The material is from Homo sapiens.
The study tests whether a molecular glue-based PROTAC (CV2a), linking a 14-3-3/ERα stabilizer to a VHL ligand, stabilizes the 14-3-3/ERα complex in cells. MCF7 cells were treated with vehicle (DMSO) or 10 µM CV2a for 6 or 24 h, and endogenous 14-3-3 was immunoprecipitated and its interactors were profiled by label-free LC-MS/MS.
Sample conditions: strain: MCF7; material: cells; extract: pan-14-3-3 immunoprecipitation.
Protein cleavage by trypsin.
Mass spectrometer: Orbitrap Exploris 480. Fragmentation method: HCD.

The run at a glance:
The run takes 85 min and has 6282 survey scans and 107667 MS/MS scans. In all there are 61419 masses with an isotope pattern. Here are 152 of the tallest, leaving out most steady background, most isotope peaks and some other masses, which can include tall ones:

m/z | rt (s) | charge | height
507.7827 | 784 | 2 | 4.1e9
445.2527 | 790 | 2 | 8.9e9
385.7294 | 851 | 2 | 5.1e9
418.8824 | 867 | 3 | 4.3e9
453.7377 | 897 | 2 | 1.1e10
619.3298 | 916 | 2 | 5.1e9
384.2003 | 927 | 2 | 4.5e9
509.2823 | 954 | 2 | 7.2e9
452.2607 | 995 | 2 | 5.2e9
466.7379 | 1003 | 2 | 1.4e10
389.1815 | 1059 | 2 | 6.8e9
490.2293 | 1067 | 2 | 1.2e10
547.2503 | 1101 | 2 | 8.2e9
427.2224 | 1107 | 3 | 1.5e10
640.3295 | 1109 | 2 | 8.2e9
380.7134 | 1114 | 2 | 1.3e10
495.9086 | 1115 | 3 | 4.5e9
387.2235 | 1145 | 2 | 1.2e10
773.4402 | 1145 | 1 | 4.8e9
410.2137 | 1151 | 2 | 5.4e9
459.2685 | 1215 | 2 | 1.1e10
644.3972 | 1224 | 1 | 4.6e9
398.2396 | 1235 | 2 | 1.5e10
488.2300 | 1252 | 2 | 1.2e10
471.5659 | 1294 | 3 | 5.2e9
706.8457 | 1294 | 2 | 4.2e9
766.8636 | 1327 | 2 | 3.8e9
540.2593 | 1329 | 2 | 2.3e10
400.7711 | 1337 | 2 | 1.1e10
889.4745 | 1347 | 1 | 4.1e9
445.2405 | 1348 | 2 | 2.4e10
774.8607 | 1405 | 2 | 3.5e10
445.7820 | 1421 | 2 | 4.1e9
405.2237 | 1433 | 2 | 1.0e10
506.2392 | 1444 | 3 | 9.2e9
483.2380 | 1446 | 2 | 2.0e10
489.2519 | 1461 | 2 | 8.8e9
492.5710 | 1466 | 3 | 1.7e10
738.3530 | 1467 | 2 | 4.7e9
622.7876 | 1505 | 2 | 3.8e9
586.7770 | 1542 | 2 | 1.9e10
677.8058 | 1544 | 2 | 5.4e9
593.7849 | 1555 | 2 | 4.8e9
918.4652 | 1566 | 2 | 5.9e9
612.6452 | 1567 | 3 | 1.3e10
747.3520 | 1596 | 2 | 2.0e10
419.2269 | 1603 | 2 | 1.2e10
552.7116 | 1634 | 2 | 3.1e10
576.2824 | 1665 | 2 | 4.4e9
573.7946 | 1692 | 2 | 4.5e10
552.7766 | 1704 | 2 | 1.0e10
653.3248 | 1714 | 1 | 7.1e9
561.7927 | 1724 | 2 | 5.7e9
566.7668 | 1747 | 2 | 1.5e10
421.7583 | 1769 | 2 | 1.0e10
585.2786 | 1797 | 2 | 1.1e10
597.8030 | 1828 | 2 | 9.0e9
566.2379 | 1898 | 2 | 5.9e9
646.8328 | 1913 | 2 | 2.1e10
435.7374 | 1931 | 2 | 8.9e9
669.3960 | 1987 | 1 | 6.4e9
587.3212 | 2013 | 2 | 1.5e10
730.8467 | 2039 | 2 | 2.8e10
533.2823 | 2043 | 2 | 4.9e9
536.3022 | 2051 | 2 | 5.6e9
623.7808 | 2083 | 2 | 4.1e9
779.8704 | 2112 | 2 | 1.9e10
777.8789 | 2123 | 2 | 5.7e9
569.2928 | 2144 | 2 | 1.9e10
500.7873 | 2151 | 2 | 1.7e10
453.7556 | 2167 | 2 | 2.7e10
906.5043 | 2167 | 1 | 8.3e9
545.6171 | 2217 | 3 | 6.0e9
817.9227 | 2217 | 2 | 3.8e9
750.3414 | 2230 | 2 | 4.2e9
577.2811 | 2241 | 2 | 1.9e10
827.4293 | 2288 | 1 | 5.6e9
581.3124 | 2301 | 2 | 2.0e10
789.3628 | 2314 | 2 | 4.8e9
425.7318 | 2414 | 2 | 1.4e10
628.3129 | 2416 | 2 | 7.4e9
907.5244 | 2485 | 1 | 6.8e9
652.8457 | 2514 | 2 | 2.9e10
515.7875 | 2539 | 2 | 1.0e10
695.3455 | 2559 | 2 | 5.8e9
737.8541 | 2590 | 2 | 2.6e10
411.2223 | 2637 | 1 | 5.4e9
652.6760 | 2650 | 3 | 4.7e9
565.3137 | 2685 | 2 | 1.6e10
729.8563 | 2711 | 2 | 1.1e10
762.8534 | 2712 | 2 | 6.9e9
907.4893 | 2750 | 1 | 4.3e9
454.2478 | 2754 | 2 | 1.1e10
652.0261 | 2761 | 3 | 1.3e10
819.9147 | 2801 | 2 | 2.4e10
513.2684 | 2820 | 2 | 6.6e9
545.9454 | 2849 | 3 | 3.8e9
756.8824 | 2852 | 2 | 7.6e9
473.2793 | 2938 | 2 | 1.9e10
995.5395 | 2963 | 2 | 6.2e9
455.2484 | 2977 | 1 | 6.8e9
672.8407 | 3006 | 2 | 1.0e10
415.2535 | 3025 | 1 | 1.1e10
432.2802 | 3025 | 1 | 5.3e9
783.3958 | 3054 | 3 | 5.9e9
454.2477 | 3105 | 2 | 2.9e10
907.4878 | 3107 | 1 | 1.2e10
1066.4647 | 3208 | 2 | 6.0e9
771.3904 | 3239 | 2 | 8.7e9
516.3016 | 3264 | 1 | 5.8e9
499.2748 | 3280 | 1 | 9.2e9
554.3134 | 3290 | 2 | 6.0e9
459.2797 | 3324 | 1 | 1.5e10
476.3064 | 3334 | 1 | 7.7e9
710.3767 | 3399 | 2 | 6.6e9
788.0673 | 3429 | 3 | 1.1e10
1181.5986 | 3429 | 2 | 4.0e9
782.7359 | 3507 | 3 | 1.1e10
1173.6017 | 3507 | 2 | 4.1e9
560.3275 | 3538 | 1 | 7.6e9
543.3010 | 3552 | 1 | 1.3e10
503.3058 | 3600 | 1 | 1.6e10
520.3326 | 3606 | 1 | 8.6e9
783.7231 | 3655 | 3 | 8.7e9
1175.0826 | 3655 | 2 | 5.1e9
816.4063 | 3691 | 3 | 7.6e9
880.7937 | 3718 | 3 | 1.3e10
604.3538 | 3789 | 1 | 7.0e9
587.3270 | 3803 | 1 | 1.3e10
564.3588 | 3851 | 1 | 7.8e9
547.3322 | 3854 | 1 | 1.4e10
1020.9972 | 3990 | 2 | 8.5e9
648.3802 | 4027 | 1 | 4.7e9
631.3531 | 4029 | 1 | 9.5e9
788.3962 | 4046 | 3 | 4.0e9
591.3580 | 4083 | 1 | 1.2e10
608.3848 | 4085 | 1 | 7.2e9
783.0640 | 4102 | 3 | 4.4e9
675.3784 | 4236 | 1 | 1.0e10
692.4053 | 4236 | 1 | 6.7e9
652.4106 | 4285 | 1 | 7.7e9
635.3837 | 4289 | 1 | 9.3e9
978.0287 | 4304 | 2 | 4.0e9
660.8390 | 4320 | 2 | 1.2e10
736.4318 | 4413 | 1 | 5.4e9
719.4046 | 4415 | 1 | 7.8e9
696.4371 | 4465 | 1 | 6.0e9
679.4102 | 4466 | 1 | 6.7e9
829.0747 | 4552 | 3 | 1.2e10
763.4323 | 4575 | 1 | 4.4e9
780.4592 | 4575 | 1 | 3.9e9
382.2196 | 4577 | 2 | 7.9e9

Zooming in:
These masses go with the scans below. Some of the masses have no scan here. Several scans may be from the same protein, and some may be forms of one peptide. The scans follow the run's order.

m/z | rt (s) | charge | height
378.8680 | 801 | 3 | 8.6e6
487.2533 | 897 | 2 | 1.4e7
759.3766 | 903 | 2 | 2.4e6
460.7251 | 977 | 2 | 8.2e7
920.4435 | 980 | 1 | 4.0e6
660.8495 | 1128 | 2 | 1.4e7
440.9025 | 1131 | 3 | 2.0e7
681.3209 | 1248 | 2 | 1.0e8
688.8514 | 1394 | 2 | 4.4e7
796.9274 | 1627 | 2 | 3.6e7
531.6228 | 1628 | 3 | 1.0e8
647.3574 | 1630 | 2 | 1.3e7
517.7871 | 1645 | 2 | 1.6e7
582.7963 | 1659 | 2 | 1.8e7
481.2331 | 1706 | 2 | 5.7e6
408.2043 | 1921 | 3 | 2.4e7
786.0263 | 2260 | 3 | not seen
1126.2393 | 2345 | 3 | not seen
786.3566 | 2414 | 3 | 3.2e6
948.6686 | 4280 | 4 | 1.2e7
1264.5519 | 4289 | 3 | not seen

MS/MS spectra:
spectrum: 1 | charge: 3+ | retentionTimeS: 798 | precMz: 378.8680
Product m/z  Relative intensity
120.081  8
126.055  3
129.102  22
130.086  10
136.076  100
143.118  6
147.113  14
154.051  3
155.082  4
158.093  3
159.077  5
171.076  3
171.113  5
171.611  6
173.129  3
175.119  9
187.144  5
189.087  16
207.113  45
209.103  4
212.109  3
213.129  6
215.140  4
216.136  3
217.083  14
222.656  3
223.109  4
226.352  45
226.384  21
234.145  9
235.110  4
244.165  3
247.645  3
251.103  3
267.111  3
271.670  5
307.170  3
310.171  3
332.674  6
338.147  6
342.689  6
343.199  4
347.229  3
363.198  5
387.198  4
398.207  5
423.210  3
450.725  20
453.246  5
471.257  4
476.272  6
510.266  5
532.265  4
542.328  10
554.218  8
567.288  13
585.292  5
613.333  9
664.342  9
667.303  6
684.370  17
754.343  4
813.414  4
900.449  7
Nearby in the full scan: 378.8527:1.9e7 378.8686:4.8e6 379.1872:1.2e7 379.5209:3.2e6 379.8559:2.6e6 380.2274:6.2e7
Call: KGSPTPGFSTR
ID confidence: good
Runners-up: nothing close
Protein: Protein FAM83H (FAM83H, Q6ZRV2)
Peak assignments: immonium F 120.081 | y1-NH3 158.093 | y1 175.119 | y6++ 332.674 | y3 363.198 | y8-NH3++ 423.210 | b5-H2O 453.246 | b5 471.257 | y4 510.266 | y5 567.288 | y6 664.342

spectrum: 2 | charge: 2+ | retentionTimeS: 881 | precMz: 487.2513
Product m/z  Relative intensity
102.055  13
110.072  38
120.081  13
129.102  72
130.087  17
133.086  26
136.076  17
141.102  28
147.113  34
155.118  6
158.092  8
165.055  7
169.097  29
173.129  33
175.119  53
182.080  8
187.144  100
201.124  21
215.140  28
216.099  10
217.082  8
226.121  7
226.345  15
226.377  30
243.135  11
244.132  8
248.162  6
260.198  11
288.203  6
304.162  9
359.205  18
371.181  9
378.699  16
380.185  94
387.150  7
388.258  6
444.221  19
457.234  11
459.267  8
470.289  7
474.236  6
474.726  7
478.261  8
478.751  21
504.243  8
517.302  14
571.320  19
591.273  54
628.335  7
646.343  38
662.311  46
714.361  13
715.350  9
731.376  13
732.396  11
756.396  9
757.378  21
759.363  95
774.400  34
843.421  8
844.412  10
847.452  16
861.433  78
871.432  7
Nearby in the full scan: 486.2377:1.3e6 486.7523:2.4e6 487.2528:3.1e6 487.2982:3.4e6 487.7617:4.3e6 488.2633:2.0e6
Call: TLPASAEER
ID confidence: firm
Runners-up: nothing close
Protein: Protein FAM83H (FAM83H, Q6ZRV2)
Peak assignments: immonium E 102.055 | y1-NH3 158.092 | y1 175.119 | a2 187.144 | b2 215.140 | y2 304.162 | y7-H2O++ 371.181 | y7++ 380.185 | y4 504.243 | y5 591.273 | y6 662.311 | y7 759.363

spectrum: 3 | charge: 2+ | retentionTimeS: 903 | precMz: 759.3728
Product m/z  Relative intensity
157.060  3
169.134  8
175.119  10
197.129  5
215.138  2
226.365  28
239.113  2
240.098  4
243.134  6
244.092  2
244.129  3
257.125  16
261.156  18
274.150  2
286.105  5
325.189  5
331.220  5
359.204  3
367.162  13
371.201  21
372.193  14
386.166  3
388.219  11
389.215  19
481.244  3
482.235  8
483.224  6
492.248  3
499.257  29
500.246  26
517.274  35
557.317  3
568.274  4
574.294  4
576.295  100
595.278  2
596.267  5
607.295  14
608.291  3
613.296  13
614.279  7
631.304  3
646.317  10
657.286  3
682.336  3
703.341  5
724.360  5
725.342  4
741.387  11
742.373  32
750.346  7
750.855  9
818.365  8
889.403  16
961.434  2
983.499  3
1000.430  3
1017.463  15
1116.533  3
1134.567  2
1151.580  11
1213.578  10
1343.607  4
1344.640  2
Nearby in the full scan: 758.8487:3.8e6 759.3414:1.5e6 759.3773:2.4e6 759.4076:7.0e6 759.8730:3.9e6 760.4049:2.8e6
Call: PGPDPAPEAEPERR
ID confidence: fair
Runners-up: nothing close
Protein: Protein FAM83H (FAM83H, Q6ZRV2), if the peptide is right
Peak assignments: y1 175.119 | y2 331.220 | b4 367.162 | y8++ 492.248 | y4 557.317 | y10++ 576.295 | y12++ 682.336 | precursor-NH3++ 750.855 | b10 961.434 | y8 983.499 | y10-NH3 1134.567 | y10 1151.580

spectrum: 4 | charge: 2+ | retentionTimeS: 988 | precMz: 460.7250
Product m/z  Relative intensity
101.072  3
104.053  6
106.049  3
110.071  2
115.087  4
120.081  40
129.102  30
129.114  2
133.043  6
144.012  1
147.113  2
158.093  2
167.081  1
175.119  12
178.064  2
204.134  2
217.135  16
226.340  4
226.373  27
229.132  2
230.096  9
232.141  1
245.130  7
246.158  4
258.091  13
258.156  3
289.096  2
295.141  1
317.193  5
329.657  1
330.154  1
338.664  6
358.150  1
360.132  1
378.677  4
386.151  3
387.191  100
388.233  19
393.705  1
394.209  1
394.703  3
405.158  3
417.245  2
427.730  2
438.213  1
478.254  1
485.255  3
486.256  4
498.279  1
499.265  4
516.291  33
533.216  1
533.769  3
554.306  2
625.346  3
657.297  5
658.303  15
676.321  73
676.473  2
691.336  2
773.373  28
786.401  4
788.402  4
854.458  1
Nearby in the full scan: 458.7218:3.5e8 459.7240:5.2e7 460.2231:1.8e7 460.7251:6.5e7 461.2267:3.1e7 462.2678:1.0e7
Call: FPC(+57.02)QAAAR
ID confidence: firm
Runners-up: nothing close
Protein: Protein FAM83H (FAM83H, Q6ZRV2)
Peak assignments: immonium Q 101.072 | immonium F 120.081 | immonium R 129.114 | immonium C(cam) 133.043 | y1-NH3 158.093 | y1 175.119 | a2 217.135 | y2-NH3 229.132 | int PC(+57.02)-CO 230.096 | b2 245.130 | y2 246.158 | int PC(+57.02) 258.091 | int C(+57.02)Q 289.096 | y3 317.193 | y6-NH3++ 330.154 | y6++ 338.664 | int C(+57.02)QA 360.132 | y7-NH3++ 378.677 | int PC(+57.02)Q 386.151 | y7++ 387.191 | y4 388.233 | b3 405.158 | y5-NH3 499.265 | y5 516.291 | b4 533.216 | y6 676.321 | y7 773.373

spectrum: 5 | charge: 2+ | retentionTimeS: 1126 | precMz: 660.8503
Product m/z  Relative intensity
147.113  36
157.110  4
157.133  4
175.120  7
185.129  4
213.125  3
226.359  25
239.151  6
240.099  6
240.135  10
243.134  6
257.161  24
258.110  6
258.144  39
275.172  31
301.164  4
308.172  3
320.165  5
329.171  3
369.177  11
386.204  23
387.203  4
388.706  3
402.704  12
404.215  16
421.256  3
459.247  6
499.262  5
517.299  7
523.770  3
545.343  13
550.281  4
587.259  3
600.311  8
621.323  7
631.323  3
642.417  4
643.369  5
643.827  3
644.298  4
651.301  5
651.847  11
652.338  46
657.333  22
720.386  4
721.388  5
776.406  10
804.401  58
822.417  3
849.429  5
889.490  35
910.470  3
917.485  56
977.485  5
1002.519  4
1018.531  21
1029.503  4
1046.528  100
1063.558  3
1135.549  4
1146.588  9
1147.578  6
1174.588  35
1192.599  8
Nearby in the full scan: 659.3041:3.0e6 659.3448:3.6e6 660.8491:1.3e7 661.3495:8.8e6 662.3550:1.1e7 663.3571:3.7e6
Call: RGSPTTGFIEQK
ID confidence: firm
Runners-up: nothing close
Protein: Protein FAM83H (FAM83H, Q6ZRV2)
Peak assignments: y1 147.113 | int EQ-H2O 240.099 | int IE 243.134 | y2-H2O 257.161 | int EQ 258.110 | y2-NH3 258.144 | y2 275.172 | b3 301.164 | b7-H2O++ 320.165 | b7++ 329.171 | y3-H2O 386.204 | b8++ 402.704 | y3 404.215 | b9++ 459.247 | b5 499.262 | y4 517.299 | b10++ 523.770 | b6 600.311 | precursor-H2O++ 651.847 | precursor-NH3++ 652.338 | b7 657.333 | y6 721.388 | a8 776.406 | b8 804.401 | a9 889.490 | b9 917.485 | y9-H2O 1002.519 | a10 1018.531 | b10-NH3 1029.503 | b10 1046.528 | y11-H2O 1146.588 | b11 1174.588

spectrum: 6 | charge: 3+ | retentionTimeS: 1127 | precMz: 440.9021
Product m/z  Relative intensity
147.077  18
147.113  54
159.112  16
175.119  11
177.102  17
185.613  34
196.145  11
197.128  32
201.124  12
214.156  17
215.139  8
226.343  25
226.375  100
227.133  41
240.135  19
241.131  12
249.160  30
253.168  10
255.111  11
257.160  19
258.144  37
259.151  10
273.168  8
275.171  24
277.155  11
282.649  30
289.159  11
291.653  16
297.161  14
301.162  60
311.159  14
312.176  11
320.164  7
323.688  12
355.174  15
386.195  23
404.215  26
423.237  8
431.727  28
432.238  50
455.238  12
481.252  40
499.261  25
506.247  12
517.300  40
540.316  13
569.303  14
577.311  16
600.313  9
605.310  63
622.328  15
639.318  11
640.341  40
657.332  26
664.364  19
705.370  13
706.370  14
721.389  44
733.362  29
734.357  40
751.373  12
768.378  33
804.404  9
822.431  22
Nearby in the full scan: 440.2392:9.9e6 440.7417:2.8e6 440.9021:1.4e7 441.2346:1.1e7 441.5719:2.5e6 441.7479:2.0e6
The same neutral mass as scan 5, at another charge and at about the same time. Recurring here: scan 5's b6, b7, b8, y1, y2, y3, y4 and y6.
Call: RGSPTTGFIEQK
ID confidence: firm
Runners-up: nothing close
Protein: Protein FAM83H (FAM83H, Q6ZRV2)
Peak assignments: y1 147.113 | b5-H2O++ 241.131 | y2-H2O 257.160 | y2-NH3 258.144 | y4++ 259.151 | a3 273.168 | y2 275.171 | b6-H2O++ 291.653 | b3 301.162 | b7-H2O++ 320.164 | y5-H2O++ 323.688 | y3 404.215 | b5-H2O 481.252 | b5 499.261 | y4 517.300 | b6 600.313 | b7-H2O 639.318 | b7 657.332 | y5 664.364 | y6 721.389 | b8 804.404 | y7 822.431

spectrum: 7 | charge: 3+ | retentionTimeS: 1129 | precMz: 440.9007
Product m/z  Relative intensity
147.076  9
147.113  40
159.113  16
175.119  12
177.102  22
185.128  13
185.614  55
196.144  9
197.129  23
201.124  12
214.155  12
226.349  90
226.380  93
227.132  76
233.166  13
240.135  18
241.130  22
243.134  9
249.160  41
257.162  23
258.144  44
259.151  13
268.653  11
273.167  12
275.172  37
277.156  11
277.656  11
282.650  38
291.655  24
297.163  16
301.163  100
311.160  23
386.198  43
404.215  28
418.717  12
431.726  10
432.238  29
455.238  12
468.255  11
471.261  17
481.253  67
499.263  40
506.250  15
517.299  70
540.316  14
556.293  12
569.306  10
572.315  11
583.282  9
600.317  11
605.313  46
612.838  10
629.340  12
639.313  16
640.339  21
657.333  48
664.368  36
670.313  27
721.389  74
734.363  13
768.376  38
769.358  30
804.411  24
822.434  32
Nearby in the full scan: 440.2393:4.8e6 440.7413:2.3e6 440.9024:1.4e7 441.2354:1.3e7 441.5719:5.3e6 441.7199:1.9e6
The same precursor as scan 6 and at about the same time. Shared peaks include scan 6's y1, y2, y3, y4, y4++, y5, y6 and y7.
Call: RGSPTTGFIEQK
ID confidence: firm
Runners-up: nothing close
Protein: Protein FAM83H (FAM83H, Q6ZRV2)
Peak assignments: y1 147.113 | b5-H2O++ 241.130 | int IE 243.134 | y2-H2O 257.162 | y2-NH3 258.144 | y4++ 259.151 | a3 273.167 | y2 275.172 | b6-H2O++ 291.655 | b3 301.163 | y3 404.215 | b5-H2O 481.253 | b5 499.263 | y4 517.299 | a6 572.315 | b6-NH3 583.282 | b6 600.317 | a7 629.340 | b7 657.333 | y5 664.368 | y6 721.389 | y7 822.434

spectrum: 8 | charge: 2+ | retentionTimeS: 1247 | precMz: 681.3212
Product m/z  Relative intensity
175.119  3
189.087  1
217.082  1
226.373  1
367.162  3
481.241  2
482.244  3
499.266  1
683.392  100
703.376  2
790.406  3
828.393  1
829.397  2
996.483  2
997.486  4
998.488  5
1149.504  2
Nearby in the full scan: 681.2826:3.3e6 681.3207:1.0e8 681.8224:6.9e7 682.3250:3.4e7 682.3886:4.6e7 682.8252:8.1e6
Call: PGPDPAPEAEPER
ID confidence: tentative
Runners-up: nothing close
Protein: Protein FAM83H (FAM83H, Q6ZRV2), if the peptide is right
Peak assignments: y1 175.119 | b4 367.162

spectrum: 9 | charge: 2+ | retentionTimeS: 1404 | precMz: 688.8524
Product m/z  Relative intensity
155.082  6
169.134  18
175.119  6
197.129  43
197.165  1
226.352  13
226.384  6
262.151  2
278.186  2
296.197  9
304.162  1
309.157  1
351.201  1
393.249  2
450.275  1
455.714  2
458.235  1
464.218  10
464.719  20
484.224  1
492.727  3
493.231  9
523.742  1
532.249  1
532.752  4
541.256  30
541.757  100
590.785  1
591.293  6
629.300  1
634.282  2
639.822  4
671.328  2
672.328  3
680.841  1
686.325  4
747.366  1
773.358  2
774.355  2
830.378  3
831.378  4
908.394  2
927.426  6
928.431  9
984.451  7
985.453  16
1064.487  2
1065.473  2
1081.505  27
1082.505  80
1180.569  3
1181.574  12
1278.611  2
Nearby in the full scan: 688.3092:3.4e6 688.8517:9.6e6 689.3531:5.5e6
Call: VPVPGPGSGGNGPER
ID confidence: firm
Runners-up: nothing close
Protein: Protein FAM83H (FAM83H, Q6ZRV2)
Peak assignments: a2 169.134 | y1 175.119 | b2 197.129 | b3-H2O 278.186 | b3 296.197 | y2 304.162 | int PGPG 309.157 | int PVPG 351.201 | b4 393.249 | b5 450.275 | y4 458.235 | y10++ 464.218 | y11++ 492.727 | y12-H2O++ 532.249 | y12++ 541.256 | y13++ 590.785 | y6 629.300 | y7 686.325 | y8 773.358 | y9 830.378 | y10 927.426 | y11 984.451 | y12-NH3 1064.487 | y12 1081.505 | y13 1180.569

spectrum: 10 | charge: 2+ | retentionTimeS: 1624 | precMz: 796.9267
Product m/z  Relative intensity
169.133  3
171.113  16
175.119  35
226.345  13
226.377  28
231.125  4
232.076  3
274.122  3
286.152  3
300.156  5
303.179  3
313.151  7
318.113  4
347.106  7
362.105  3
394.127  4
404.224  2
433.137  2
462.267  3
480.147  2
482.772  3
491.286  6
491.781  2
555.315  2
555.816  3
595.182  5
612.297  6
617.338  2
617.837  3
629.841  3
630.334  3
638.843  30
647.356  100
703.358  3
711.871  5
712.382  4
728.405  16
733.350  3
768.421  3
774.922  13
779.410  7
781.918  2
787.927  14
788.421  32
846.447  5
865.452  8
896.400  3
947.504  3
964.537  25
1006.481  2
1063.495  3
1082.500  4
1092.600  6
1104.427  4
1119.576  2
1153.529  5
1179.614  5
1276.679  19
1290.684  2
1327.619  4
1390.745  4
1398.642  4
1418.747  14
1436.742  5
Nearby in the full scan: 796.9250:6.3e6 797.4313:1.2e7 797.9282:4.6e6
Call: GLEPSGAPRPNLTQR
ID confidence: firm
Runners-up: nothing close
Protein: Protein FAM83H (FAM83H, Q6ZRV2)
Peak assignments: b2 171.113 | y1 175.119 | y2-NH3 286.152 | b3 300.156 | y2 303.179 | int PSGA 313.151 | y3 404.224 | y8-NH3++ 482.772 | y8++ 491.286 | y10++ 555.315 | y10++ M+1 555.816 | b7 612.297 | y12-NH3++ 638.843 | y12++ 647.356 | y13-NH3++ 703.358 | y13++ 711.871 | y6 728.405 | y14++ 768.421 | precursor-H2O++ 787.927 | precursor-NH3++ 788.421 | b9 865.452 | y8-NH3 964.537 | y10-NH3 1092.600 | y11-NH3 1179.614 | y12-NH3 1276.679 | b13 1290.684 | a14 1390.745 | b14 1418.747

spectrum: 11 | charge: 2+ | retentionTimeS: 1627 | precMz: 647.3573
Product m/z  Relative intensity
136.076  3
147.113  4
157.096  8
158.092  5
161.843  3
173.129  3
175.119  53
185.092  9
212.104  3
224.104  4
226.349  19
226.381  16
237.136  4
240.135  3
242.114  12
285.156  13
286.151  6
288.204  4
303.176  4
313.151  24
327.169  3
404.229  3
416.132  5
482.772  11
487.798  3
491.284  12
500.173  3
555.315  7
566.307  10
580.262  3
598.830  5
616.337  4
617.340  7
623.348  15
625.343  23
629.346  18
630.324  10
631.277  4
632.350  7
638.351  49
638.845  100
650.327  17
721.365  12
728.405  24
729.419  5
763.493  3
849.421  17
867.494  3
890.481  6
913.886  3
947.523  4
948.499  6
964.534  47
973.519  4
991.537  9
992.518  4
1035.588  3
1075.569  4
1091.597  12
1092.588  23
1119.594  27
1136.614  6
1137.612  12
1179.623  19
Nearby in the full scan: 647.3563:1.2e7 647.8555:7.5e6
Compared with scan 10, the neutral mass is about 299.14 Da lighter. Shared peaks include that scan's y1, y2, y3, y6, y8++ and y10++. Moved by the same mass: scan 10's b7 to 313.151 (b4 here), b9 to 566.307 (b6 here), b13 to 991.537 (b10 here), b14 to 1119.594 (b11 here).
Call: PSGAPRPNLTQR
ID confidence: firm
Runners-up: nothing close
Protein: Protein FAM83H (FAM83H, Q6ZRV2)
Peak assignments: a2 157.096 | y1-NH3 158.092 | y1 175.119 | b2 185.092 | int PN 212.104 | b3-H2O 224.104 | b3 242.114 | a4 285.156 | y2-NH3 286.151 | y2 303.176 | b4 313.151 | y3 404.229 | y8-NH3++ 482.772 | y8++ 491.284 | y10++ 555.315 | b6 566.307 | y11++ 598.830 | precursor-H2O++ 638.351 | precursor-NH3++ 638.845 | y6 728.405 | b9 890.481 | y8-NH3 964.534 | b10-H2O 973.519 | b10 991.537 | y10-H2O 1091.597 | y10-NH3 1092.588 | b11 1119.594 | y11-NH3 1179.623

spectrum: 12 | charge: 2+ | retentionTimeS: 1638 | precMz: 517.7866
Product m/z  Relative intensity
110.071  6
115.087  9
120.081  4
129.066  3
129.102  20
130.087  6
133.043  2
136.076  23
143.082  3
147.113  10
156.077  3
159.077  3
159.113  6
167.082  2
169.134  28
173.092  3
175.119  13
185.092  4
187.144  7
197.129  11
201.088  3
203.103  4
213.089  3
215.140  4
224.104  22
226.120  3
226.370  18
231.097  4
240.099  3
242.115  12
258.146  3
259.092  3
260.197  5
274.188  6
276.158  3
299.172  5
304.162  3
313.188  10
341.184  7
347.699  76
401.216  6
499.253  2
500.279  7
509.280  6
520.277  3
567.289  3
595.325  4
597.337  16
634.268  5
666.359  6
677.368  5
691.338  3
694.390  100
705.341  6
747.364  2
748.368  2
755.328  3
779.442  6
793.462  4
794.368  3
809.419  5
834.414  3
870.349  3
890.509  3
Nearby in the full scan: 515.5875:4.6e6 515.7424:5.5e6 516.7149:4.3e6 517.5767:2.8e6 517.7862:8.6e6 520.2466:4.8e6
Call: GSPVPPVPER
ID confidence: firm
Runners-up: nothing close
Protein: Protein FAM83H (FAM83H, Q6ZRV2)
Peak assignments: int SP-H2O 167.082 | int PV-CO 169.134 | y1 175.119 | int SP 185.092 | int PV 197.129 | b3-H2O 224.104 | b3 242.115 | y5++ 299.172 | y2 304.162 | a4 313.188 | b4 341.184 | y6++ 347.699 | y3 401.216 | y4 500.279 | int PPVPE 520.277 | y5 597.337 | y6-NH3 677.368 | y6 694.390 | y7 793.462 | y8 890.509

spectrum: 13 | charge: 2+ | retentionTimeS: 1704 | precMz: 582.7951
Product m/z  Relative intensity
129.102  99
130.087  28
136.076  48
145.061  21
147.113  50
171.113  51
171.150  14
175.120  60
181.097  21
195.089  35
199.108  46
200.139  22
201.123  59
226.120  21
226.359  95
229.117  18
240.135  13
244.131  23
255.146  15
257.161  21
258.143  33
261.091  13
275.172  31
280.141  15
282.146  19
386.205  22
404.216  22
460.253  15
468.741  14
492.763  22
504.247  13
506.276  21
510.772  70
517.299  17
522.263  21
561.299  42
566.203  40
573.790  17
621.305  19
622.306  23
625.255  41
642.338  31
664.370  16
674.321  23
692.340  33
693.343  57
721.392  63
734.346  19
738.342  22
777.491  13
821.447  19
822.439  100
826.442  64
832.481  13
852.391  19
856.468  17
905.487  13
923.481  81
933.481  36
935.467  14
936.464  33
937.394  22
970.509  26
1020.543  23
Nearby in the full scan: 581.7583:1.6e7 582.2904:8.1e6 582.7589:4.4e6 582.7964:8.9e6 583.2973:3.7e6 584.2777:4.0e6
Compared with scan 7, the neutral mass is about 156.10 Da lighter. Shared peaks include scan 7's y1, y2, y3, y4, y5, y6 and y7. Shifted by that mass: scan 7's b3 to 145.061 (b2 here).
Call: GSPTTGFIEQK
ID confidence: good
Runners-up: nothing close
Protein: Protein FAM83H (FAM83H, Q6ZRV2)
Peak assignments: y1-H2O 129.102 | y1-NH3 130.087 | b2 145.061 | y1 147.113 | y2-H2O 257.161 | y2-NH3 258.143 | y2 275.172 | y3-H2O 386.205 | y3 404.216 | int PTTGF 504.247 | y9++ 510.772 | y4 517.299 | precursor-H2O++ 573.790 | y5 664.370 | y6 721.392 | y7 822.439 | y8-H2O 905.487 | y8 923.481 | y9 1020.543

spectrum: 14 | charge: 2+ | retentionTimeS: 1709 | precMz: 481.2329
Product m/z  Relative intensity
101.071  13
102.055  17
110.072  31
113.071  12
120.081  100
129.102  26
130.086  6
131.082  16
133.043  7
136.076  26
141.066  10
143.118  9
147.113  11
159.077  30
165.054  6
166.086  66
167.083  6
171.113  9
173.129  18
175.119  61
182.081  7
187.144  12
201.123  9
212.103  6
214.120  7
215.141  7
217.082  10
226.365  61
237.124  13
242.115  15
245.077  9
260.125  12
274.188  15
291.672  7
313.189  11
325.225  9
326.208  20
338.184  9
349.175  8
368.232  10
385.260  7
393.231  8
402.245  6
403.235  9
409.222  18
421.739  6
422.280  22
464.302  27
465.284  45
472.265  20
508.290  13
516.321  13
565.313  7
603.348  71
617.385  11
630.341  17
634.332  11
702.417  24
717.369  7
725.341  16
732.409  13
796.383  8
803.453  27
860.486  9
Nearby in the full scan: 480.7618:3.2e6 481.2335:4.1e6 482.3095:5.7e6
Call: LSHAVGC(+57.02)AF
ID confidence: firm
Runners-up: nothing close
Protein: Protein numb homolog (NUMB, P49757) (or a close relative)
Peak assignments: immonium H 110.072 | immonium F 120.081 | immonium C(cam) 133.043 | y1 166.086 | a2 173.129 | b2 201.123 | y2 237.124 | b3 338.184 | b4 409.222 | b5 508.290 | b6 565.313 | b7 725.341 | b8 796.383

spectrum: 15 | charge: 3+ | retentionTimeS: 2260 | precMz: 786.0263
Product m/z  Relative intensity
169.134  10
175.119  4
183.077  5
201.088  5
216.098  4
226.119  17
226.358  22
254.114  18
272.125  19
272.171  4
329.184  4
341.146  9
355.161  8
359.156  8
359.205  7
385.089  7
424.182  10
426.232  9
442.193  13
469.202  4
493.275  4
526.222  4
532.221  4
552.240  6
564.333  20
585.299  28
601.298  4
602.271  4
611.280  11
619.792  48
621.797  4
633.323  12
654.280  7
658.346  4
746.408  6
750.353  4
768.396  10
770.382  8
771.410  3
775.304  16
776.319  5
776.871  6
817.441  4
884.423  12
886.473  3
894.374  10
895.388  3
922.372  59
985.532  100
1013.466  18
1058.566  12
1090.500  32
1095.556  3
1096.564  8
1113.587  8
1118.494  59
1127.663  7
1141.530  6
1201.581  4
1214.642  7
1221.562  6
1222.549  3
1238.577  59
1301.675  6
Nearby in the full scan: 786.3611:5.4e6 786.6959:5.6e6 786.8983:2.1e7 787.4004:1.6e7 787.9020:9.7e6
Call: RMEDEGGFPVPQENGQPESPR
ID confidence: firm
Runners-up: nothing close
Protein: Protein FAM83H (FAM83H, Q6ZRV2)
Peak assignments: y1 175.119 | int PQ 226.119 | y2 272.171 | int PQE 355.161 | y3 359.205 | int QPES 442.193 | int PQEN 469.202 | int PQENG 526.222 | b4 532.221 | y5 585.299 | y11-NH3++ 611.280 | y11++ 619.792 | int PQENGQ 654.280 | y7 770.382 | b7 775.304 | y8 884.423 | a8 894.374 | b8 922.372 | y9 1013.466 | a10 1090.500 | b10 1118.494 | y10 1141.530 | y11-NH3 1221.562 | y11 1238.577

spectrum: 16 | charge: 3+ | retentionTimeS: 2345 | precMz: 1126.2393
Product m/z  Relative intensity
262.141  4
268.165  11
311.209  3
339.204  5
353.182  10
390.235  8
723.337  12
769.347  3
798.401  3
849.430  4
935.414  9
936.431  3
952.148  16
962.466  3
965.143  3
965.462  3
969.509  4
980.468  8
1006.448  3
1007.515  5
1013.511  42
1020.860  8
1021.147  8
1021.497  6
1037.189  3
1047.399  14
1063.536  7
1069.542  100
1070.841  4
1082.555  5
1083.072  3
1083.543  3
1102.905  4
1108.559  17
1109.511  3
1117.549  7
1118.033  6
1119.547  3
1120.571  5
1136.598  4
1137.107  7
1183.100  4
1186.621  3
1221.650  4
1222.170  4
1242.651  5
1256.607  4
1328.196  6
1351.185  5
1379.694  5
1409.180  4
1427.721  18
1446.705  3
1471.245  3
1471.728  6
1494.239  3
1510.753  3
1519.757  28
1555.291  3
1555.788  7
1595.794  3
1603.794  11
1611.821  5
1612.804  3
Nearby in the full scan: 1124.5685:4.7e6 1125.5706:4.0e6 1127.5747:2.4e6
Call: AVPAPSPGPTHNSPELGRPPAAGVLAPDMSDKDK
ID confidence: good
Runners-up: nothing close
Protein: Protein FAM83H (FAM83H, Q6ZRV2)
Peak assignments: y2 262.141 | b3 268.165 | a4 311.209 | b4 339.204 | int PAPS 353.182 | y3 390.235 | y6 723.337 | y8 935.414 | y19++ 969.509 | y9 1006.448 | b21-NH3++ 1007.515 | y31+++ 1037.189 | y32+++ 1069.542 | y21++ 1082.555 | b12-H2O 1108.559 | y22-NH3++ 1117.549 | y10 1119.547 | precursor-NH3+++ 1120.571 | y23++ 1183.100 | b26++ 1221.650 | y28++ 1427.721 | y29++ 1471.245 | b31++ 1494.239 | y30-H2O++ 1510.753 | y30++ 1519.757 | y31++ 1555.291 | y31++ M+1 1555.788 | y32++ 1603.794 | y16 1611.821

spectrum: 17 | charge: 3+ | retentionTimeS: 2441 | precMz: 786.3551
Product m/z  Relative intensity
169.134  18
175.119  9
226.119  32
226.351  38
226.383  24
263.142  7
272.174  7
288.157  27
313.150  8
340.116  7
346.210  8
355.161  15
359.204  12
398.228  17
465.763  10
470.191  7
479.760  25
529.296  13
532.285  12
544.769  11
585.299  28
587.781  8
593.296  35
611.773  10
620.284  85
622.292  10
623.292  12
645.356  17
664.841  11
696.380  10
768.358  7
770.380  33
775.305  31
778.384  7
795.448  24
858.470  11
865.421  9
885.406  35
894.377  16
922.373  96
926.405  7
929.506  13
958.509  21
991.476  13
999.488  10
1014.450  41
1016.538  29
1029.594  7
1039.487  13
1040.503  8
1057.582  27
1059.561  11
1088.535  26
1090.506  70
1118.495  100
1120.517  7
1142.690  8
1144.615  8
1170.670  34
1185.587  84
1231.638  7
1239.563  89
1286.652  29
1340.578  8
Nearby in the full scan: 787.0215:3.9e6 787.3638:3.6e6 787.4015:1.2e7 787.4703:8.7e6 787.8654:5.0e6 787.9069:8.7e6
Against scan 15, this peptide measures about 0.99 Da heavier. Shared peaks include scan 15's b7, b8, b10, y1, y2, y3, y5 and y7. Shifted by that mass, divided by the ion's charge: that scan's y8 to 885.406, y9 to 1014.450, y11 to 1239.563, y11++ to 620.284.
Call: RMEDEGGFPVPQEN(+0.98)GQPESPR
ID confidence: firm
Runners-up: nothing close
Protein: Protein FAM83H (FAM83H, Q6ZRV2)
Peak assignments: y1 175.119 | y2 272.174 | int PQE 355.161 | y3 359.204 | int PQEN(+0.98) 470.191 | y5 585.299 | y11-NH3++ 611.773 | y11++ 620.284 | y7 770.380 | b7 775.305 | y8 885.406 | a8 894.377 | b8 922.373 | b17-H2O++ 926.405 | y9 1014.450 | a10 1090.506 | b10 1118.495 | y11 1239.563

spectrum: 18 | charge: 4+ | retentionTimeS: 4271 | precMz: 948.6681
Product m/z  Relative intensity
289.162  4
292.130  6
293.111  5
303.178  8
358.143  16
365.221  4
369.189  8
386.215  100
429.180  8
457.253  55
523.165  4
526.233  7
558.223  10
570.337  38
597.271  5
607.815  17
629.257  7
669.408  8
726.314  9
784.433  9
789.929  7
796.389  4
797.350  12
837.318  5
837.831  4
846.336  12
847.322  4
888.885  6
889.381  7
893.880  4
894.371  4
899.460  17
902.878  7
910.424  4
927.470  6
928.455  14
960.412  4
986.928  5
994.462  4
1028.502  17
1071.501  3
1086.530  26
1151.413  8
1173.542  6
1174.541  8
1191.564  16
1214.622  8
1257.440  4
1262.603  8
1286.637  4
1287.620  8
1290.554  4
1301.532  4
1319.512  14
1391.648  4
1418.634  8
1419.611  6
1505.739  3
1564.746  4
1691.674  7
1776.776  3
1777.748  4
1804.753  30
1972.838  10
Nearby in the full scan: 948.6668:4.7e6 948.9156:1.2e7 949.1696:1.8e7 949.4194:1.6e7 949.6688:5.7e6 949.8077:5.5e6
Call: LASYLSGC(+57.02)HGEDGGDDGLPAPMEAEAYEDDVLAPGGR
ID confidence: good
Runners-up: nothing close
Protein: Protein FAM83H (FAM83H, Q6ZRV2)
Peak assignments: y3 289.162 | int PME 358.143 | y4-NH3 369.189 | y4 386.215 | int APME 429.180 | y5 457.253 | int YEDD 523.165 | int PAPME 526.233 | int PMEAE 558.223 | y6 570.337 | int PAPMEA 597.271 | int PMEAEA 629.257 | y7 669.408 | y8 784.433 | b17++ 846.336 | b18-H2O++ 893.880 | y9 899.460 | b18++ 902.878 | b20++ 986.928 | y19++ 994.462 | y10 1028.502 | y11-NH3 1174.541 | y11 1191.564 | y12 1262.603 | b12 1290.554 | y13 1391.648 | b17 1691.674 | b18 1804.753 | b20 1972.838

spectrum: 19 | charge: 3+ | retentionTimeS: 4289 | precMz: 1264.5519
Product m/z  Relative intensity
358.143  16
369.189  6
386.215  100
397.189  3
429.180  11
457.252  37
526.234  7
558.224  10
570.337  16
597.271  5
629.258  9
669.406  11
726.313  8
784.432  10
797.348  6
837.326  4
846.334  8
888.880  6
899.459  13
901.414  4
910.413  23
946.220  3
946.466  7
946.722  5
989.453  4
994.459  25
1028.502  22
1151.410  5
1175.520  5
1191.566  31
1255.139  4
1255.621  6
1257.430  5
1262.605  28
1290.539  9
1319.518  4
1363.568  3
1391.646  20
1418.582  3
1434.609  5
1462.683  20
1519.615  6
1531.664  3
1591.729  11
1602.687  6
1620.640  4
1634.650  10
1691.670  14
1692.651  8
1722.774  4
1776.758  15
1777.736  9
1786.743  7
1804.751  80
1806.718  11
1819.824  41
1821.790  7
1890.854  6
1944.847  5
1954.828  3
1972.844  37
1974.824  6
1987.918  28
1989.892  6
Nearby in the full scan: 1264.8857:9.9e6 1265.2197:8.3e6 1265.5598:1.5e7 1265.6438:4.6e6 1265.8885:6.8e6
Same neutral mass as scan 18, at another charge and at about the same time. Recurring here: that scan's y7, y8, y9, y10, y11, y12, y13 and y19++.
Call: LASYLSGC(+57.02)HGEDGGDDGLPAPMEAEAYEDDVLAPGGR
ID confidence: firm
Runners-up: nothing close
Protein: Protein FAM83H (FAM83H, Q6ZRV2)
Peak assignments: int PME 358.143 | y4-NH3 369.189 | y4 386.215 | int PAPM 397.189 | int APME 429.180 | y5 457.252 | int PAPME 526.234 | int PMEAE 558.224 | y6 570.337 | int PAPMEA 597.271 | int PMEAEA 629.258 | y7 669.406 | y8 784.432 | b17-H2O++ 837.326 | b17++ 846.334 | y9 899.459 | y17-H2O++ 901.414 | y17++ 910.413 | b9 989.453 | y19++ 994.459 | y10 1028.502 | b11 1175.520 | y11 1191.566 | y12 1262.605 | b12 1290.539 | y13 1391.646 | y14 1462.683 | b15 1519.615 | y15 1591.729 | b16 1634.650 | b17 1691.670 | y16 1722.774 | a18 1776.758 | b18-H2O 1786.743 | b18 1804.751 | y17 1819.824 | y18 1890.854 | a20 1944.847 | b20-H2O 1954.828 | b20 1972.844 | y19 1987.918

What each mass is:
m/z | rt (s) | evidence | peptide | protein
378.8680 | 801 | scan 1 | KGSPTPGFSTR | FAM83H
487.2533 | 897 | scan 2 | TLPASAEER | FAM83H
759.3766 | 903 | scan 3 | PGPDPAPEAEPERR (uncertain) | FAM83H, if the peptide is right
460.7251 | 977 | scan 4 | FPC(+57.02)QAAAR | FAM83H
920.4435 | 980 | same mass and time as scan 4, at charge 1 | FPC(+57.02)QAAAR | FAM83H
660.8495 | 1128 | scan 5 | RGSPTTGFIEQK | FAM83H
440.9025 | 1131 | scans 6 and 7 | RGSPTTGFIEQK | FAM83H
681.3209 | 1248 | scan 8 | PGPDPAPEAEPER (uncertain) | FAM83H, if the peptide is right
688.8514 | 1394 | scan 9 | VPVPGPGSGGNGPER | FAM83H
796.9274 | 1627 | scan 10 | GLEPSGAPRPNLTQR | FAM83H
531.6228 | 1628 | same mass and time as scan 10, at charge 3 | GLEPSGAPRPNLTQR | FAM83H
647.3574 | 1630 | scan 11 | PSGAPRPNLTQR | FAM83H
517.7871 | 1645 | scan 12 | GSPVPPVPER | FAM83H
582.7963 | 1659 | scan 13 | GSPTTGFIEQK | FAM83H
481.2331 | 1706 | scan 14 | LSHAVGC(+57.02)AF | NUMB (or a close relative)
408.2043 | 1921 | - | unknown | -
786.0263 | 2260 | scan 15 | RMEDEGGFPVPQENGQPESPR | FAM83H
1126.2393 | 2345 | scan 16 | AVPAPSPGPTHNSPELGRPPAAGVLAPDMSDKDK | FAM83H
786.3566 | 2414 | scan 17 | RMEDEGGFPVPQEN(+0.98)GQPESPR | FAM83H
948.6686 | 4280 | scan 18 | LASYLSGC(+57.02)HGEDGGDDGLPAPMEAEAYEDDVLAPGGR | FAM83H
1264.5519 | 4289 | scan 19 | LASYLSGC(+57.02)HGEDGGDDGLPAPMEAEAYEDDVLAPGGR | FAM83H

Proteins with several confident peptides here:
- Scans 1, 2, 4, 5, 6, 7, 9, 10, 11, 12, 13, 15, 16, 17, 18 and 19: 12 peptides of Protein FAM83H (FAM83H, Q6ZRV2). These scans cover residues 533-555, 583-619, 640-654, 879-901, 913-922, 980-1000, 1056-1089 and 1108-1116 of its 1179 residues. Scans 3 and 8 may belong here too.